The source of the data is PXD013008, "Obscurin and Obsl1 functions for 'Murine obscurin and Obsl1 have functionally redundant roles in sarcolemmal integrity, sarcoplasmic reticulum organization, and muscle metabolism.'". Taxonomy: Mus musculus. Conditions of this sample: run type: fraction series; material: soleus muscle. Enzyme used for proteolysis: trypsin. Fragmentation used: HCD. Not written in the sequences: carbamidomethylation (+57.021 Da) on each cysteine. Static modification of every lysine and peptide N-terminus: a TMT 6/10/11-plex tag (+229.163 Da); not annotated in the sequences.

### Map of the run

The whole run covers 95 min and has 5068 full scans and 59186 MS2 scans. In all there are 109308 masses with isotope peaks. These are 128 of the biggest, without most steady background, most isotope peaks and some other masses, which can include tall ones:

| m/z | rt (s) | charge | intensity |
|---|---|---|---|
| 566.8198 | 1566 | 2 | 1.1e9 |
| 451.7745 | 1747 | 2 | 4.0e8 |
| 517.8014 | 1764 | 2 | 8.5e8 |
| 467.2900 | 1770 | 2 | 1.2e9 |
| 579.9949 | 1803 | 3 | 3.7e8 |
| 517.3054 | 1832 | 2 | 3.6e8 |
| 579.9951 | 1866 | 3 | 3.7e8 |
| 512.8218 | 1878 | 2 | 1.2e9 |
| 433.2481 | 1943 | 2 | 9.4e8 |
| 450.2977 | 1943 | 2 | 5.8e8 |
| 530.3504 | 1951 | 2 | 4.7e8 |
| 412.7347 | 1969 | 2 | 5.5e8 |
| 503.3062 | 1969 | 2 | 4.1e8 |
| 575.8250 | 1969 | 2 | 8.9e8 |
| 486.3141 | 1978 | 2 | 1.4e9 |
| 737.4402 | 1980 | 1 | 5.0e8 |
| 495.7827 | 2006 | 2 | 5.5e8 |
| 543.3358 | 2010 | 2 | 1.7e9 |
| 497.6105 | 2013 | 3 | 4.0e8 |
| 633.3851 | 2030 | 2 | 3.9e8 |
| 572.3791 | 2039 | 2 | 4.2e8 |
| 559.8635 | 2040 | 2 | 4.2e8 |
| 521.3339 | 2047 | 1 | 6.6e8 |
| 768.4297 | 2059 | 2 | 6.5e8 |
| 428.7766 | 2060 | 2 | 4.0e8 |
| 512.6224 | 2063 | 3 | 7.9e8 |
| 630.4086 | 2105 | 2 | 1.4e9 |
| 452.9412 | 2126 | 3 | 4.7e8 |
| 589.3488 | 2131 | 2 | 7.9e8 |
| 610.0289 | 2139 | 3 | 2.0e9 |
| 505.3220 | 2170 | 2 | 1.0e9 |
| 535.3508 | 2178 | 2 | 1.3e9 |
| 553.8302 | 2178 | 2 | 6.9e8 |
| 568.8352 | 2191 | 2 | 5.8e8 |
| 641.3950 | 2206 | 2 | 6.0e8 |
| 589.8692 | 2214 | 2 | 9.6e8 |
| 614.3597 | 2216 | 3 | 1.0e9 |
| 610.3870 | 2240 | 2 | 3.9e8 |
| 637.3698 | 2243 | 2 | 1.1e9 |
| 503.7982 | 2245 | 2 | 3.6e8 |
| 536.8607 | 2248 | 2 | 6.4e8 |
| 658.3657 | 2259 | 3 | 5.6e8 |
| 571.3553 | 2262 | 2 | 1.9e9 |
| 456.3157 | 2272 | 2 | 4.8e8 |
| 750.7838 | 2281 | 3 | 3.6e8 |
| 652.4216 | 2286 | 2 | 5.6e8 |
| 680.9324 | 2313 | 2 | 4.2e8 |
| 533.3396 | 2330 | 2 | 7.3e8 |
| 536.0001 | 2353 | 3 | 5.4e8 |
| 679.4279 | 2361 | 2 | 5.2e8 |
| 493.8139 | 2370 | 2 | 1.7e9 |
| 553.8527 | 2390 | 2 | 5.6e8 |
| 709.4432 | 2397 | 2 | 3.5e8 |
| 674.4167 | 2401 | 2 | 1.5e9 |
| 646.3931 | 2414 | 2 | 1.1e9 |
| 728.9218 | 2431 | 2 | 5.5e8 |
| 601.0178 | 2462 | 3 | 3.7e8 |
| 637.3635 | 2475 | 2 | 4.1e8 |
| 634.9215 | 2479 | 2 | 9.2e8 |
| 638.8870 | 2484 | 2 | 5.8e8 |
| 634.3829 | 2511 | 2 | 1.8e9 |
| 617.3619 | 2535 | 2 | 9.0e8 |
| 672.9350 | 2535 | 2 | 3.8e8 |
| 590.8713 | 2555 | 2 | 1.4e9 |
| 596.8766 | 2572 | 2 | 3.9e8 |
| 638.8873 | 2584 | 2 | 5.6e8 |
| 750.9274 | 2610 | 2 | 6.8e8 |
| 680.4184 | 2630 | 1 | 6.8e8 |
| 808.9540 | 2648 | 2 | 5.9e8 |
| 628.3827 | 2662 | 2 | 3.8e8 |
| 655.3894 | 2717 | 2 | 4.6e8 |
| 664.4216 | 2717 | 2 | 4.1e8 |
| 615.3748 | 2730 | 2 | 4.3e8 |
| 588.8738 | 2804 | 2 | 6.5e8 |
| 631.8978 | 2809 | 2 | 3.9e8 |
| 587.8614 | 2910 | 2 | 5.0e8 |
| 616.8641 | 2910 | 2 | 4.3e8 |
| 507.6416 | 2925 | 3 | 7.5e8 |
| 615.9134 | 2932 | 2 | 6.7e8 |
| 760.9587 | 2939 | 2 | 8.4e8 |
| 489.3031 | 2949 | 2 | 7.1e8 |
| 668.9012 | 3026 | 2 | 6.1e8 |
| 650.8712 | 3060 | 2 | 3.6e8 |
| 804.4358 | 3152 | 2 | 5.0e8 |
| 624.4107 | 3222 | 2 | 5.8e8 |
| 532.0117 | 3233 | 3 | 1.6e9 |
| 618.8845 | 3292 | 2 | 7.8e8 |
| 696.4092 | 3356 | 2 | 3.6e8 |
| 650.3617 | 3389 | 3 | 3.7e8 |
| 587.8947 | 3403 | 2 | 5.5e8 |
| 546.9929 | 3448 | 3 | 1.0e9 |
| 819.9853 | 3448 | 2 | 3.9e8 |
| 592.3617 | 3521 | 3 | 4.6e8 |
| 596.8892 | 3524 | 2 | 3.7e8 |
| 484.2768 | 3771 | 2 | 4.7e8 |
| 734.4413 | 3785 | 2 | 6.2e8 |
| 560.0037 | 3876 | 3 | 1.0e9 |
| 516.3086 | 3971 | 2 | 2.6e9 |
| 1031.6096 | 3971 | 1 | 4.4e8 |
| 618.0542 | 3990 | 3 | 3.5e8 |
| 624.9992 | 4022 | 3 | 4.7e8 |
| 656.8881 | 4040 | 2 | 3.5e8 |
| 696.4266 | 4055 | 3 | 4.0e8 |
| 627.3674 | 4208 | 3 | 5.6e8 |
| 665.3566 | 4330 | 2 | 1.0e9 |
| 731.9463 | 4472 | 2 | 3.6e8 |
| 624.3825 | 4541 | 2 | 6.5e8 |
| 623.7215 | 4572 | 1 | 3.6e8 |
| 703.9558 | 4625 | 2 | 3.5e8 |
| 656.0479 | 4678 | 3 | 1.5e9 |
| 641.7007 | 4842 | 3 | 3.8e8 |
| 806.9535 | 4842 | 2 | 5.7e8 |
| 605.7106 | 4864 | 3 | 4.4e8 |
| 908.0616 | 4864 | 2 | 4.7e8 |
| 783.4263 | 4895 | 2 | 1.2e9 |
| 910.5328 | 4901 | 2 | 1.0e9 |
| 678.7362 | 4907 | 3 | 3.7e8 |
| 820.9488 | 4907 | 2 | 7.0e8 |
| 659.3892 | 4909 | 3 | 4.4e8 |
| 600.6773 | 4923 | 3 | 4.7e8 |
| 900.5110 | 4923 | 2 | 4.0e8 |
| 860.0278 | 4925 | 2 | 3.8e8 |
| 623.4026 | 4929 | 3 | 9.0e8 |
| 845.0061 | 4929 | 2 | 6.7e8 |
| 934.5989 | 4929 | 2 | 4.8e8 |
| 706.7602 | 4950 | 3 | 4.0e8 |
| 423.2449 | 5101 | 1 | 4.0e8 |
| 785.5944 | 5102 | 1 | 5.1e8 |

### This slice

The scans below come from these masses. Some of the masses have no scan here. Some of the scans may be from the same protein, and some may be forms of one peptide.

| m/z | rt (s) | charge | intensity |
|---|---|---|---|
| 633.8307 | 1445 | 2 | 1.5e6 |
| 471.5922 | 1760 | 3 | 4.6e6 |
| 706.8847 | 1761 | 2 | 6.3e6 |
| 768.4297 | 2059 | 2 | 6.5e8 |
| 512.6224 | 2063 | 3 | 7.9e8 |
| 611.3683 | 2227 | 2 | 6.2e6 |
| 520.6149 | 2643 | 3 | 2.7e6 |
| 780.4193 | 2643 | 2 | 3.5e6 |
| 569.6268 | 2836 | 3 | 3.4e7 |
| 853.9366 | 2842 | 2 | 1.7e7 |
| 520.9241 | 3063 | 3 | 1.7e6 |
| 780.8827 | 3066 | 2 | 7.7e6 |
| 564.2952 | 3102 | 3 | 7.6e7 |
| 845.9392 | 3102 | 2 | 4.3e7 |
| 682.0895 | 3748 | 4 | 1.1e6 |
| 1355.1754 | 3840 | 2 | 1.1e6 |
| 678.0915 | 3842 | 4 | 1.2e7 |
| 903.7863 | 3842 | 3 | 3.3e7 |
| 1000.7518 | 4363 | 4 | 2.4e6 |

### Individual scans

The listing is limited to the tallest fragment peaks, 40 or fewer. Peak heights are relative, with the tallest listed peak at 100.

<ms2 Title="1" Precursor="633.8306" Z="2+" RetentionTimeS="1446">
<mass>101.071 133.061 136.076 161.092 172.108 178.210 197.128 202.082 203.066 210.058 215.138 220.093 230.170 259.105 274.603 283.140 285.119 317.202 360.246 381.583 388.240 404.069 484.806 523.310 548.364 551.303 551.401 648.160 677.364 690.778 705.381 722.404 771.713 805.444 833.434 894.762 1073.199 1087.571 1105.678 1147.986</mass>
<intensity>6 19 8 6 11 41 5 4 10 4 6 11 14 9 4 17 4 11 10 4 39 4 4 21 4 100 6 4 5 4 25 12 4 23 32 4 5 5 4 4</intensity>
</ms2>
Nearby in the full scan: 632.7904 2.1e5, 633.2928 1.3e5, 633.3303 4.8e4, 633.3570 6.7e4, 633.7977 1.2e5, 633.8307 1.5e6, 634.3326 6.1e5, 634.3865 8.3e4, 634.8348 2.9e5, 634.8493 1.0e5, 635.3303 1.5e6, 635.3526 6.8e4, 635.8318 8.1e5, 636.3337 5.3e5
Interpreted peaks: y1+ +N at 133.06; y2+ +S at 220.09; b1+ +S at 317.20; b2+ +A at 388.24; b3+ +Y at 551.30; b5+ +PG at 705.38; b6+ +Q at 833.43; y2-H2O+ at 202.08; y2-NH3+ at 203.07; a2+ at 360.25; a3+ at 523.31; a6+ at 805.44; internal IT-H2O at 197.13; internal IT at 215.14; internal PGQ at 283.14; imm(Q) at 101.07; imm(Y) at 136.08; intact tag at 230.17
Proposed peptide: SAYPGQITSN
Confidence: 99%
From: Serine protease 1 (PRSS1, P00760, Bos taurus), a common contaminant

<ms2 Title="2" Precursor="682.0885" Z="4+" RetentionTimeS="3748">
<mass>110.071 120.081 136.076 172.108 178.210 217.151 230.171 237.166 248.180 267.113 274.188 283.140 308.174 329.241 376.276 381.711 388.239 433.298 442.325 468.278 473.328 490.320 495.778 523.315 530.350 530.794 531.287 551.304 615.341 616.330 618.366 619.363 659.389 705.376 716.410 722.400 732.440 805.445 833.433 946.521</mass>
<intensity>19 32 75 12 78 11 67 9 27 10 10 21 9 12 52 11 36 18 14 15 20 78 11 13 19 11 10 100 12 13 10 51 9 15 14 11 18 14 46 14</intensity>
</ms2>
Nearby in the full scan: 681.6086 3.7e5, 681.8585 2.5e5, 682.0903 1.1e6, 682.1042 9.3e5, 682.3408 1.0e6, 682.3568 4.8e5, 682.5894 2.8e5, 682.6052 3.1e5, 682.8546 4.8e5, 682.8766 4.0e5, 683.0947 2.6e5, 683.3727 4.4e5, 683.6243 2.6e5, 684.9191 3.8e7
Compared with scan 1, the neutral mass is about 1458.68 Da heavier. Shared peaks include scan 1's b2+, b3+, b5+ and b6+.
Interpreted peaks: y1+ +K at 376.28; y2+ +G at 433.30; y2++ at 217.15; y3+ +G at 490.32; y4+ +E at 619.36; y5+ +L at 732.44; b2+ +SA at 388.24; b3+ +Y at 551.30; b5+ +PG at 705.38; b6+ +Q at 833.43; b7+ +I at 946.52; a6+ at 805.45; internal PGQ at 283.14; imm(F) at 120.08; imm(Y) at 136.08; intact tag at 230.17
Proposed peptide: SAYPGQITSNM[Oxidation]FCAGYLEGGK
Confidence: 99%
From: Serine protease 1 (PRSS1, P00760, Bos taurus), a common contaminant

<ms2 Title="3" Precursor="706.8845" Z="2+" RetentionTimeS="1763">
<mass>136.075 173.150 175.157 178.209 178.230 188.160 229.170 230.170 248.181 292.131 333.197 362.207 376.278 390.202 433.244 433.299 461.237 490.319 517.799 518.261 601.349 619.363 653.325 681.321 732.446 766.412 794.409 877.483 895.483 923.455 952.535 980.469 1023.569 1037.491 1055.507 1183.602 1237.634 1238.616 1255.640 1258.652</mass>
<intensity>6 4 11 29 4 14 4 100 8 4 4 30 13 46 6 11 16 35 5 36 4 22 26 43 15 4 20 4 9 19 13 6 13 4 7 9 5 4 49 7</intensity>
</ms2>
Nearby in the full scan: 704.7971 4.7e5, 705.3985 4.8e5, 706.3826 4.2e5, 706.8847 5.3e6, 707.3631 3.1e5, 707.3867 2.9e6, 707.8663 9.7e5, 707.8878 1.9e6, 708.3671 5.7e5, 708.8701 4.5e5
Relative to scan 2, this peptide measures about 1312.57 Da lighter. Shared peaks include that scan's y1+, y2+, y3+, y4+ and y5+.
Interpreted peaks: y1+ +K at 376.28; y2+ +G at 433.30; y3+ +G at 490.32; y4+ +E at 619.36; y5+ +L at 732.45; y7+ +GY at 952.54; y8+ +A at 1023.57; b1+ +C at 390.20; b2+ +A at 461.24; b3+ +G at 518.26; b4+ +Y at 681.32; b5+ +L at 794.41; b6+ +E at 923.46; b7+ +G at 980.47; b8+ +G at 1037.49; y4-H2O+ at 601.35; a1+ at 362.21; a2+ at 433.24; a4+ at 653.33; a5+ at 766.41; internal AGY at 292.13; imm(Y) at 136.08; intact tag at 230.17
Proposed peptide: CAGYLEGGK
Confidence: 99%
From: Serine protease 1 (PRSS1, P00760, Bos taurus), a common contaminant

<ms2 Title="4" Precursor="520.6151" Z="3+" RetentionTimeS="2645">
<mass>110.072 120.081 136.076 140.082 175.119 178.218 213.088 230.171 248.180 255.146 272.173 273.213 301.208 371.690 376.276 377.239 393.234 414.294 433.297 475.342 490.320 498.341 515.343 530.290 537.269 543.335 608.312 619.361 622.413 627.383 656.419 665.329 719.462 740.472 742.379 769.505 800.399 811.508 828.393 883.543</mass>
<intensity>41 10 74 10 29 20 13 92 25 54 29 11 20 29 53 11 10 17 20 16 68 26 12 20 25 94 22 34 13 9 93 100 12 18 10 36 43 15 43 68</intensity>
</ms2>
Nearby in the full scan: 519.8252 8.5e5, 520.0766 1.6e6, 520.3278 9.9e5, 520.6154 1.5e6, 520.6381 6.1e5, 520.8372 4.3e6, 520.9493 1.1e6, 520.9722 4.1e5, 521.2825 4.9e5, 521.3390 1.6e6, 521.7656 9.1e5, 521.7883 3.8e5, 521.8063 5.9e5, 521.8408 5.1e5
Compared with scan 3, this peptide measures about 147.07 Da heavier. The peaks in common include scan 3's y1+, y2+, y3+ and y4+. Moved by the same mass: scan 3's b1+ to 537.27 (b2+ here), b2+ to 608.31 (b3+ here), b3+ to 665.33 (b4+ here), b4+ to 828.39 (b5+ here).
Interpreted peaks: y1+ +K at 376.28; y2+ +G at 433.30; y3+ +G at 490.32; y4+ +E at 619.36; b1+ +F at 377.24; b2+ +C at 537.27; b3+ +A at 608.31; b4+ +G at 665.33; b5+ +Y at 828.39; a5+ at 800.40; imm(F) at 120.08; imm(Y) at 136.08; intact tag at 230.17
Proposed peptide: FCAGYLEGGK
Confidence: 99%
From: Serine protease 1 (PRSS1, P00760, Bos taurus), a common contaminant

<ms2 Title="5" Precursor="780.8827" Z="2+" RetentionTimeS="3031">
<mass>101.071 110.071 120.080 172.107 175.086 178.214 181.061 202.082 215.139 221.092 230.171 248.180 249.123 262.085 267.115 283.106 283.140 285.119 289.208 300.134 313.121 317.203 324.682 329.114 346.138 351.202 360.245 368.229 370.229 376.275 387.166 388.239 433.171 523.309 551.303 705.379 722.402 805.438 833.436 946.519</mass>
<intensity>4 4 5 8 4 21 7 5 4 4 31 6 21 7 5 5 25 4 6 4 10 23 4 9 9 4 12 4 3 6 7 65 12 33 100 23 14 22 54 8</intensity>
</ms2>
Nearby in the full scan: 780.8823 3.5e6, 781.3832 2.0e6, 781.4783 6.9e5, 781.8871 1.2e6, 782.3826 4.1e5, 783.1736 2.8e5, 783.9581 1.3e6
Compared with scan 2, this peptide measures about 1164.57 Da lighter. Shared peaks include scan 2's b2+, b3+, b5+, b6+ and b7+.
Interpreted peaks: y2+ +M[Oxidation]F at 313.12; b1+ +S at 317.20; b2+ +A at 388.24; b3+ +Y at 551.30; b5+ +PG at 705.38; b6+ +Q at 833.44; b7+ +I at 946.52; y2-CH4SO+ at 249.12; b2-H2O+ at 370.23; a1+ at 289.21; a2+ at 360.25; a3+ at 523.31; a6+ at 805.44; internal SN at 202.08; internal IT at 215.14; internal NM[Oxidation] at 262.09; internal PGQ at 283.14; imm(Q) at 101.07; imm(F) at 120.08; intact tag at 230.17
Proposed peptide: SAYPGQITSNM[Oxidation]F
Confidence: 99%
From: Serine protease 1 (PRSS1, P00760, Bos taurus), a common contaminant

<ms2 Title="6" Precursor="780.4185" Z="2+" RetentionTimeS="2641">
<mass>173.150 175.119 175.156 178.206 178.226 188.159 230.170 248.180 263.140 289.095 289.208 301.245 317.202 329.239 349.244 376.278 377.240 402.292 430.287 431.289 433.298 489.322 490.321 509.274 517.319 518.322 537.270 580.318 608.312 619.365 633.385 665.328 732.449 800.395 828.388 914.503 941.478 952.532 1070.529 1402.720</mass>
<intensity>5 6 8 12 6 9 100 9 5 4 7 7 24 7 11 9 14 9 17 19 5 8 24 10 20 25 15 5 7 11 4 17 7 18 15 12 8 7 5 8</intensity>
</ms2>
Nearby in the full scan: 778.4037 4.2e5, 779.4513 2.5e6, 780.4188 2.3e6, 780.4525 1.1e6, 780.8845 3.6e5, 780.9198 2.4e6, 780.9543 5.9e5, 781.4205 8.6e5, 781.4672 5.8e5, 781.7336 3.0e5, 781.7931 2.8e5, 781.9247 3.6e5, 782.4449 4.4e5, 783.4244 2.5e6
The same neutral mass as scan 4, at another charge and at about the same time. Recurring here: that scan's b2+, b3+, b4+, b5+, y1+, y2+, y3+ and y4+.
Interpreted peaks: y1+ +K at 376.28; y2+ +G at 433.30; y3+ +G at 490.32; y4+ +E at 619.37; y5+ +L at 732.45; y7+ +GY at 952.53; b1+ +F at 377.24; b2+ +C at 537.27; b3+ +A at 608.31; b4+ +G at 665.33; b5+ +Y at 828.39; b6+ +L at 941.48; b7+ +E at 1070.53; a1+ at 349.24; a2+ at 509.27; a3+ at 580.32; a5+ at 800.40; internal CAG at 289.10; intact tag at 230.17
Proposed peptide: FCAGYLEGGK
Confidence: 99%
From: Serine protease 1 (PRSS1, P00760, Bos taurus), a common contaminant

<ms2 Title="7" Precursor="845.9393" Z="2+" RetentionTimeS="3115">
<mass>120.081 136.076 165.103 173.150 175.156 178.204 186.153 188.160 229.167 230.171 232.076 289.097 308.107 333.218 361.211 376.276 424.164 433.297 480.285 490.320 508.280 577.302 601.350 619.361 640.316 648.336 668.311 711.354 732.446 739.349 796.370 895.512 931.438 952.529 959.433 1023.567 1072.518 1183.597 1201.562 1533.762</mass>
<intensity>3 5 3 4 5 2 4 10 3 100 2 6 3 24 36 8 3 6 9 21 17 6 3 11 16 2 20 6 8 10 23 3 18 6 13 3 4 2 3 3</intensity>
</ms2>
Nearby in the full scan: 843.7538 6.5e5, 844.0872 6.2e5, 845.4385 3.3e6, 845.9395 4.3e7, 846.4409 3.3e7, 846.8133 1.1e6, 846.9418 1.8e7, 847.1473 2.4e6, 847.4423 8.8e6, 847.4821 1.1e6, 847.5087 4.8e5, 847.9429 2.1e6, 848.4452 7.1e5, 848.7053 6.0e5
Against scan 4, the neutral mass is about 131.04 Da heavier. Recurring here: scan 4's y1+, y2+, y3+ and y4+. Moved by the same mass: that scan's b1+ to 508.28 (b2+ here), b2+ to 668.31 (b3+ here), b3+ to 739.35 (b4+ here), b4+ to 796.37 (b5+ here), b5+ to 959.43 (b6+ here).
Interpreted peaks: y1+ +K at 376.28; y2+ +G at 433.30; y3+ +G at 490.32; y4+ +E at 619.36; y5+ +L at 732.45; y6+ +Y at 895.51; y7+ +G at 952.53; y8+ +A at 1023.57; y9+ +C at 1183.60; b1+ +M at 361.21; b2+ +F at 508.28; b3+ +C at 668.31; b4+ +A at 739.35; b5+ +G at 796.37; b6+ +Y at 959.43; b7+ +L at 1072.52; b8+ +E at 1201.56; y4-H2O+ at 601.35; a1+ at 333.22; a2+ at 480.29; a3+ at 640.32; a4+ at 711.35; a6+ at 931.44; internal CA at 232.08; internal CAG at 289.10; internal FC at 308.11; imm(F) at 120.08; imm(Y) at 136.08; intact tag at 230.17
Proposed peptide: MFCAGYLEGGK
Confidence: 99%
From: Serine protease 1 (PRSS1, P00760, Bos taurus), a common contaminant

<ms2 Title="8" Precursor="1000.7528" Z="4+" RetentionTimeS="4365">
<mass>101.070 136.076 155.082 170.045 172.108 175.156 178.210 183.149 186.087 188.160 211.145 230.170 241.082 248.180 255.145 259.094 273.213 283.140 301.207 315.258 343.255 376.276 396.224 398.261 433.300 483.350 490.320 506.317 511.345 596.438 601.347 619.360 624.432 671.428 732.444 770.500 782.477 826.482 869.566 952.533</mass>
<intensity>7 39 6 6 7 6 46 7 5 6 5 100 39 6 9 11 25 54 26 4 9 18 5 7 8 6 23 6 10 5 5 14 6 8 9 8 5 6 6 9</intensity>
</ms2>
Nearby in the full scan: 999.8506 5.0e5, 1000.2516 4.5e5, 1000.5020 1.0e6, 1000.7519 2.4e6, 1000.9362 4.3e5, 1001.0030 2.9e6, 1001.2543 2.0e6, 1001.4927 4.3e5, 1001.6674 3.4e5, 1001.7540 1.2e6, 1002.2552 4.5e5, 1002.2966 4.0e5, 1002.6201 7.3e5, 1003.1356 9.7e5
Interpreted peaks: y1+ +K at 376.28; y2+ +G at 433.30; y3+ +G at 490.32; y4+ +E at 619.36; y5+ +L at 732.44; y7+ +GY at 952.53; b1+ +A at 301.21; b2+ +P at 398.26; b3+ +I at 511.35; b4+ +L at 624.43; b6+ +SD at 826.48; y4-H2O+ at 601.35; a1+ at 273.21; a3+ at 483.35; a4+ at 596.44; internal PGQ at 283.14; internal PGQI at 396.22; imm(Q) at 101.07; imm(Y) at 136.08; intact tag at 230.17
Proposed peptide: APILSDSSCKSAYPGQITSN[Deamidated]MFCAGYLEGGK as its M+2 isotope
Confidence: 65%
Competing matches: APILSDSSCKSAYPGQ[Deamidated]ITSNMFCAGYLEGGK as its M+2 isotope [15%]; APILSDSSCKSAYPGQITSNMFCAGYLEGGK as its M+3 isotope [10%]
The 1 Da shift has two readings: isotope or deamidation.
From: Serine protease 1 (PRSS1, P00760, Bos taurus), a common contaminant

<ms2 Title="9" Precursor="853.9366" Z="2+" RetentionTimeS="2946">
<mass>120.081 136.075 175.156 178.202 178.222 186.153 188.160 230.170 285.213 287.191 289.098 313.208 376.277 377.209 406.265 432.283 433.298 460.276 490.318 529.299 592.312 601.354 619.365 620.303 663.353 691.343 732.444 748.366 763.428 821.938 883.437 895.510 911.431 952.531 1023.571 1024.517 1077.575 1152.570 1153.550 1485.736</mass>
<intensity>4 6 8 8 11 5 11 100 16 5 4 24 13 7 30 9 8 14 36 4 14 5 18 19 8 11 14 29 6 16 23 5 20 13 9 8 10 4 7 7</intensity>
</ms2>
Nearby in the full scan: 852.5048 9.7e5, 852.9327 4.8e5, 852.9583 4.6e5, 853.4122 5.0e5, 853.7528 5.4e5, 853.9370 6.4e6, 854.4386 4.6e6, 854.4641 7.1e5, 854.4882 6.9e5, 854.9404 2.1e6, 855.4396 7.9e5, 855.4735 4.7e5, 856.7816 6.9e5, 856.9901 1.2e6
Relative to scan 7, this peptide measures about 15.99 Da heavier. Shared peaks include scan 7's y1+, y2+, y3+, y4+, y5+, y6+, y7+ and y8+. Moved by the same mass: that scan's b1+ to 377.21.
Interpreted peaks: y1+ +K at 376.28; y2+ +G at 433.30; y3+ +G at 490.32; y4+ +E at 619.37; y5+ +L at 732.44; y6+ +Y at 895.51; y7+ +G at 952.53; y8+ +A at 1023.57; y9++ +C at 592.31; b1+ +M[Oxidation] at 377.21; y4-H2O+ at 601.35; b2-CH4SO+ at 460.28; b4-CH4SO+ at 691.34; b5-CH4SO+ at 748.37; b6-CH4SO+ at 911.43; b7-CH4SO+ at 1024.52; p-CH4SO++ at 821.94; internal CAG at 289.10; imm(F) at 120.08; imm(Y) at 136.08; intact tag at 230.17
Proposed peptide: M[Oxidation]FCAGYLEGGK
Confidence: 99%
From: Serine protease 1 (PRSS1, P00760, Bos taurus), a common contaminant

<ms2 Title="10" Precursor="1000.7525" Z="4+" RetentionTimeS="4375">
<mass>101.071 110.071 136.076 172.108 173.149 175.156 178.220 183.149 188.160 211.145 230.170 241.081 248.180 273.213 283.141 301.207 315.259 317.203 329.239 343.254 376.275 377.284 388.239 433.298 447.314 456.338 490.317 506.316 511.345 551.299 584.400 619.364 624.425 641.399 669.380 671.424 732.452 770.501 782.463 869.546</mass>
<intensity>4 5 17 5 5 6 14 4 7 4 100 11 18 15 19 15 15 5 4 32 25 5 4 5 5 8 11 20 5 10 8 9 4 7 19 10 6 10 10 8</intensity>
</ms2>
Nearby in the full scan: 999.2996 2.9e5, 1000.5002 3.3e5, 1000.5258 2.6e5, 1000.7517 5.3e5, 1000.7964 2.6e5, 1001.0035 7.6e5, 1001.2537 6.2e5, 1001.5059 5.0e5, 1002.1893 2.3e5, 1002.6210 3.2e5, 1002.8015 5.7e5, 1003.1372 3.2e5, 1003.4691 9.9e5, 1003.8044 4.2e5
Interpreted peaks: y1+ +K at 376.28; y2+ +G at 433.30; y3+ +G at 490.32; y4+ +E at 619.36; y5+ +L at 732.45; b1+ +A at 301.21; b3+ +PI at 511.35; b4+ +L at 624.43; a1+ at 273.21; internal PGQ at 283.14; imm(Q) at 101.07; imm(Y) at 136.08; intact tag at 230.17
Proposed peptide: APILSDSSCKSAYPGQITSN[Deamidated]MFCAGYLEGGK as its M+2 isotope
Confidence: 65%
Competing matches: APILSDSSCKSAYPGQ[Deamidated]ITSNMFCAGYLEGGK as its M+2 isotope [15%]; APILSDSSCKSAYPGQITSNMFCAGYLEGGK as its M+3 isotope [10%]
The 1 Da shift has two readings: isotope or deamidation.
From: Serine protease 1 (PRSS1, P00760, Bos taurus), a common contaminant

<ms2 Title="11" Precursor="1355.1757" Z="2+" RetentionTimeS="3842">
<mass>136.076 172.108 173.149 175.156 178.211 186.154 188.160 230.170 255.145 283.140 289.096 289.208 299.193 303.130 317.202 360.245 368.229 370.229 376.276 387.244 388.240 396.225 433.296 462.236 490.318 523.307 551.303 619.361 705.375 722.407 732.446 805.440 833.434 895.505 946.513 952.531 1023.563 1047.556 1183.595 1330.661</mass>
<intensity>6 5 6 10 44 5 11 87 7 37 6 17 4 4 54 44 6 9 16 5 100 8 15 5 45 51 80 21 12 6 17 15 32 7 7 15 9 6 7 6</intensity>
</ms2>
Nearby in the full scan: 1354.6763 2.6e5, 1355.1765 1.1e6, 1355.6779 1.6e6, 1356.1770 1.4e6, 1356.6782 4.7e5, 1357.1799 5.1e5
Against scan 2, this peptide measures about 15.99 Da lighter. The peaks in common include scan 2's b5+, b6+, b7+, y1+, y2+, y3+, y4+ and y5+.
Interpreted peaks: y1+ +K at 376.28; y2+ +G at 433.30; y3+ +G at 490.32; y4+ +E at 619.36; y5+ +L at 732.45; y6+ +Y at 895.51; y7+ +G at 952.53; y8+ +A at 1023.56; y9+ +C at 1183.60; y10+ +F at 1330.66; b1+ +S at 317.20; b2+ +A at 388.24; b3+ +Y at 551.30; b5+ +PG at 705.38; b6+ +Q at 833.43; b7+ +I at 946.51; b8+ +T at 1047.56; b2-H2O+ at 370.23; a1+ at 289.21; a2+ at 360.25; a3+ at 523.31; a6+ at 805.44; internal PGQ at 283.14; internal CAG at 289.10; internal TSN at 303.13; internal PGQI at 396.23; imm(Y) at 136.08; intact tag at 230.17
Proposed peptide: SAYPGQITSNMFCAGYLEGGK
Confidence: 99%
From: Serine protease 1 (PRSS1, P00760, Bos taurus), a common contaminant

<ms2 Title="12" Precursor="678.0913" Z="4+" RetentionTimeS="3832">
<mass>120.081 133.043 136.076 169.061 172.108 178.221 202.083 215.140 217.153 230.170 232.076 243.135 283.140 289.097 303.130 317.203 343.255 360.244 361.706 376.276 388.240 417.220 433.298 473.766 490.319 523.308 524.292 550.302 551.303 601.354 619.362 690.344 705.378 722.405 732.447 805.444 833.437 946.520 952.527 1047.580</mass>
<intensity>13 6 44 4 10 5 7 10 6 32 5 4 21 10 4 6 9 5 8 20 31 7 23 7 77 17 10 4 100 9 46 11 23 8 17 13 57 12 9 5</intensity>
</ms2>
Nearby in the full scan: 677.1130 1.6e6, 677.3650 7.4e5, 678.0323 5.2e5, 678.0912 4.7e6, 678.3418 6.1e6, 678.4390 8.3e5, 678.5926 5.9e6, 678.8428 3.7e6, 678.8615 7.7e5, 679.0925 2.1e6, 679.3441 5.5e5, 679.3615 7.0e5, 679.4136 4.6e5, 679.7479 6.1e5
The same neutral mass as scan 11, at another charge and at about the same time. Shared peaks include scan 11's b6+, b7+, y1+, y2+, y3+, y4+, y5+ and y7+.
Interpreted peaks: y1+ +K at 376.28; y2+ +G at 433.30; y2++ at 217.15; y3+ +G at 490.32; y4+ +E at 619.36; y5+ +L at 732.45; y7+ +GY at 952.53; b1+ +S at 317.20; b2+ +A at 388.24; b3+ +Y at 551.30; b5+ +PG at 705.38; b6+ +Q at 833.44; b7+ +I at 946.52; y4-H2O+ at 601.35; a2+ at 360.24; a3+ at 523.31; a6+ at 805.44; internal SN at 202.08; internal IT at 215.14; internal CA at 232.08; internal LE at 243.14; internal PGQ at 283.14; internal CAG at 289.10; internal TSN at 303.13; imm(F) at 120.08; imm(C(cam)) at 133.04; imm(Y) at 136.08; intact tag at 230.17
Proposed peptide: SAYPGQITSNMFCAGYLEGGK
Confidence: 99%
From: Serine protease 1 (PRSS1, P00760, Bos taurus), a common contaminant

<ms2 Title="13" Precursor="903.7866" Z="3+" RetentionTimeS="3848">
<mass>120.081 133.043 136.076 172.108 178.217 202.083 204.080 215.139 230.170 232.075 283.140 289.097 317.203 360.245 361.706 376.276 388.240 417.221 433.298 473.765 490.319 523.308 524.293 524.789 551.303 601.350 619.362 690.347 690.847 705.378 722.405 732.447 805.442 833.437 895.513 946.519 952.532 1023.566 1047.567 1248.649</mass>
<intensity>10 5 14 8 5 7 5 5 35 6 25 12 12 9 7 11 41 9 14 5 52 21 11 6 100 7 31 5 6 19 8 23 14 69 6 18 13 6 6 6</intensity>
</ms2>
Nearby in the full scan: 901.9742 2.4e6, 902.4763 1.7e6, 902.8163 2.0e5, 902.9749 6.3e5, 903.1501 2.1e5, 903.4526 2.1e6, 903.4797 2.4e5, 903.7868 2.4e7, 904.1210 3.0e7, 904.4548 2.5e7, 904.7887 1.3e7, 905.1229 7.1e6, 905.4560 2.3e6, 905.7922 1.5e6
Same neutral mass as scan 11, at another charge and at about the same time. Shared peaks include scan 11's y1+, y2+, y3+, y4+, y5+, y6+, y7+ and y8+.
Interpreted peaks: y1+ +K at 376.28; y2+ +G at 433.30; y3+ +G at 490.32; y4+ +E at 619.36; y5+ +L at 732.45; y6+ +Y at 895.51; y7+ +G at 952.53; y8+ +A at 1023.57; b1+ +S at 317.20; b2+ +A at 388.24; b3+ +Y at 551.30; b5+ +PG at 705.38; b6+ +Q at 833.44; b7+ +I at 946.52; b8+ +T at 1047.57; b10+ +SN at 1248.65; y4-H2O+ at 601.35; a2+ at 360.25; a3+ at 523.31; a6+ at 805.44; internal SN at 202.08; internal CA-CO at 204.08; internal IT at 215.14; internal CA at 232.08; internal PGQ at 283.14; internal CAG at 289.10; imm(F) at 120.08; imm(C(cam)) at 133.04; imm(Y) at 136.08; intact tag at 230.17
Proposed peptide: SAYPGQITSNMFCAGYLEGGK
Confidence: 99%
From: Serine protease 1 (PRSS1, P00760, Bos taurus), a common contaminant

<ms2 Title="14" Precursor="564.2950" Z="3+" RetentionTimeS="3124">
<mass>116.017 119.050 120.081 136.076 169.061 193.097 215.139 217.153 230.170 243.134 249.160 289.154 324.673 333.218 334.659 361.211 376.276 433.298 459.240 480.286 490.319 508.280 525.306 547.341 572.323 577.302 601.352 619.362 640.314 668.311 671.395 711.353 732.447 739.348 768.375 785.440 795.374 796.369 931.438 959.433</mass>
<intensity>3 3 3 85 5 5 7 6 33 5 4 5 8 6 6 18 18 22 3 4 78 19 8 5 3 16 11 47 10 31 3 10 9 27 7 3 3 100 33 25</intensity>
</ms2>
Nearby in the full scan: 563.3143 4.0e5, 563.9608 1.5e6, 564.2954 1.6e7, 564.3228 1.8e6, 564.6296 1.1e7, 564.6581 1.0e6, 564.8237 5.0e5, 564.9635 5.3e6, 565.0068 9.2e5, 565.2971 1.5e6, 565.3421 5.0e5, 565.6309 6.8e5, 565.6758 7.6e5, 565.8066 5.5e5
Same neutral mass as scan 7, at another charge and at about the same time. The peaks in common include scan 7's b4+, b5+, b6+, y1+, y2+, y3+, y4+ and y5+.
Interpreted peaks: y1+ +K at 376.28; y2+ +G at 433.30; y2++ at 217.15; y3+ +G at 490.32; y4+ +E at 619.36; y5+ +L at 732.45; b1+ +M at 361.21; b2+ +F at 508.28; b3+ +C at 668.31; b4+ +A at 739.35; b5+ +G at 796.37; b6+ +Y at 959.43; y4-H2O+ at 601.35; a1+ at 333.22; a2+ at 480.29; a3+ at 640.31; a4+ at 711.35; a5+ at 768.38; a6+ at 931.44; internal LE-CO at 215.14; internal LE at 243.13; imm(F) at 120.08; imm(Y) at 136.08; intact tag at 230.17
Proposed peptide: MFCAGYLEGGK
Confidence: 99%
From: Serine protease 1 (PRSS1, P00760, Bos taurus), a common contaminant

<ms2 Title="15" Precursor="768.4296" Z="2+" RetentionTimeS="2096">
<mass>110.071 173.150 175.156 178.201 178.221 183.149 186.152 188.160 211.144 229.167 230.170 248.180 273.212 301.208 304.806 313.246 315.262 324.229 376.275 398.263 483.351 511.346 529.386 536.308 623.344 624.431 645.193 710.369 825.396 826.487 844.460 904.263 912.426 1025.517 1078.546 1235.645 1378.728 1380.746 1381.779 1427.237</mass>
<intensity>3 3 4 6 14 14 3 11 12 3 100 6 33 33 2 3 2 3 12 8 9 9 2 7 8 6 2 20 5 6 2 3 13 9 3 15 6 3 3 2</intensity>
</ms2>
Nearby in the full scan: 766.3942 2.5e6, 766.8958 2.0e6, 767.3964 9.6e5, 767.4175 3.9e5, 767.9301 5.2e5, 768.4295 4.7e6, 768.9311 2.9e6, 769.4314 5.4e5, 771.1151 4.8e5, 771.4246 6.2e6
Interpreted peaks: y1+ +K at 376.28; y2+ +C at 536.31; y3+ +S at 623.34; y4+ +S at 710.37; y5+ +D at 825.40; y6+ +S at 912.43; y7+ +L at 1025.52; y9+ +PI at 1235.65; b1+ +A at 301.21; b2+ +P at 398.26; b3+ +I at 511.35; b4+ +L at 624.43; b6+ +SD at 826.49; a1+ at 273.21; a3+ at 483.35; internal PI-CO at 183.15; internal PI at 211.14; internal PIL at 324.23; intact tag at 230.17
Proposed peptide: APILSDSSCK
Confidence: 99%
From: Serine protease 1 (PRSS1, P00760, Bos taurus), a common contaminant

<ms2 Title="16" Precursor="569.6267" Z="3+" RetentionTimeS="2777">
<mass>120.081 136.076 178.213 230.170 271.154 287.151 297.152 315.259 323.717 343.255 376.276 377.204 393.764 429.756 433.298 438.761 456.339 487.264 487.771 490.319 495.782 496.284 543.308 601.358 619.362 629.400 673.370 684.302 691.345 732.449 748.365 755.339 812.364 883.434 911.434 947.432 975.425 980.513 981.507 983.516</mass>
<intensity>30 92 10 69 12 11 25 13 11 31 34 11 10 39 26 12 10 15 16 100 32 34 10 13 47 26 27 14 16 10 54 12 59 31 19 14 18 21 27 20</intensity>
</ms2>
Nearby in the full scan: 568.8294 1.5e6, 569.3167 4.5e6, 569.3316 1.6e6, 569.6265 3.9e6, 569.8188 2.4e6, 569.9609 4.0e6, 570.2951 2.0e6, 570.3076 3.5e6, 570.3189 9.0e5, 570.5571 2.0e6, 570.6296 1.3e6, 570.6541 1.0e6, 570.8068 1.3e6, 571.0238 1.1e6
Same neutral mass as scan 9, in a different charge state, but 3 min earlier. Shared peaks include that scan's b1+, y1+, y2+, y3+, y4+ and y5+.
Interpreted peaks: y1+ +K at 376.28; y2+ +G at 433.30; y3+ +G at 490.32; y4+ +E at 619.36; y5+ +L at 732.45; b1+ +M[Oxidation] at 377.20; b3+ +FC at 684.30; b4+ +A at 755.34; b5+ +G at 812.36; b6+ +Y at 975.43; b4-CH4SO+ at 691.35; b5-CH4SO+ at 748.37; b6-CH4SO+ at 911.43; a2+ at 496.28; a6+ at 947.43; imm(F) at 120.08; imm(Y) at 136.08; intact tag at 230.17
Proposed peptide: M[Oxidation]FCAGYLEGGK
Confidence: 99%
From: Serine protease 1 (PRSS1, P00760, Bos taurus), a common contaminant

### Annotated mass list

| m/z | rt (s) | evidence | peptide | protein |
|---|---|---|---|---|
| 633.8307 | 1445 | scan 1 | SAYPGQITSN | PRSS1 of Bos taurus, a contaminant |
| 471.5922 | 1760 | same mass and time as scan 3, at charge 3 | CAGYLEGGK | PRSS1 of Bos taurus, a contaminant |
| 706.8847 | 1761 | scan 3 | CAGYLEGGK | PRSS1 of Bos taurus, a contaminant |
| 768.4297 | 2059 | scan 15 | APILSDSSCK | PRSS1 of Bos taurus, a contaminant |
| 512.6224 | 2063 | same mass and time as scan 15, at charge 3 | APILSDSSCK | PRSS1 of Bos taurus, a contaminant |
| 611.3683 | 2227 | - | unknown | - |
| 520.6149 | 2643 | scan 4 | FCAGYLEGGK | PRSS1 of Bos taurus, a contaminant |
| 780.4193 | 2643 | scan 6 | FCAGYLEGGK | PRSS1 of Bos taurus, a contaminant |
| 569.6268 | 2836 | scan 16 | M[Oxidation]FCAGYLEGGK | PRSS1 of Bos taurus, a contaminant |
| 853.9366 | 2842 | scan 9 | M[Oxidation]FCAGYLEGGK | PRSS1 of Bos taurus, a contaminant |
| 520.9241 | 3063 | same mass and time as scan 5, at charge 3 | SAYPGQITSNM[Oxidation]F | PRSS1 of Bos taurus, a contaminant |
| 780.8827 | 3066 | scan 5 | SAYPGQITSNM[Oxidation]F | PRSS1 of Bos taurus, a contaminant |
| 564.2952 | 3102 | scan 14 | MFCAGYLEGGK | PRSS1 of Bos taurus, a contaminant |
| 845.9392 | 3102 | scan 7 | MFCAGYLEGGK | PRSS1 of Bos taurus, a contaminant |
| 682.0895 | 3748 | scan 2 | SAYPGQITSNM[Oxidation]FCAGYLEGGK | PRSS1 of Bos taurus, a contaminant |
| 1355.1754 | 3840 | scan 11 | SAYPGQITSNMFCAGYLEGGK | PRSS1 of Bos taurus, a contaminant |
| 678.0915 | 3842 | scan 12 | SAYPGQITSNMFCAGYLEGGK | PRSS1 of Bos taurus, a contaminant |
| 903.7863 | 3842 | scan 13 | SAYPGQITSNMFCAGYLEGGK | PRSS1 of Bos taurus, a contaminant |
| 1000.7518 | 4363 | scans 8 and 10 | APILSDSSCKSAYPGQITSN[Deamidated]MFCAGYLEGGK as its M+2 isotope (uncertain) | PRSS1 of Bos taurus, a contaminant |

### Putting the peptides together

- Scans 1, 2, 3, 4, 5, 6, 7, 8, 9, 10, 11, 12, 13, 14, 15 and 16: 8 peptides of Serine protease 1 (PRSS1, P00760, Bos taurus), a common contaminant. These scans cover residues 163-193 of its 246 residues.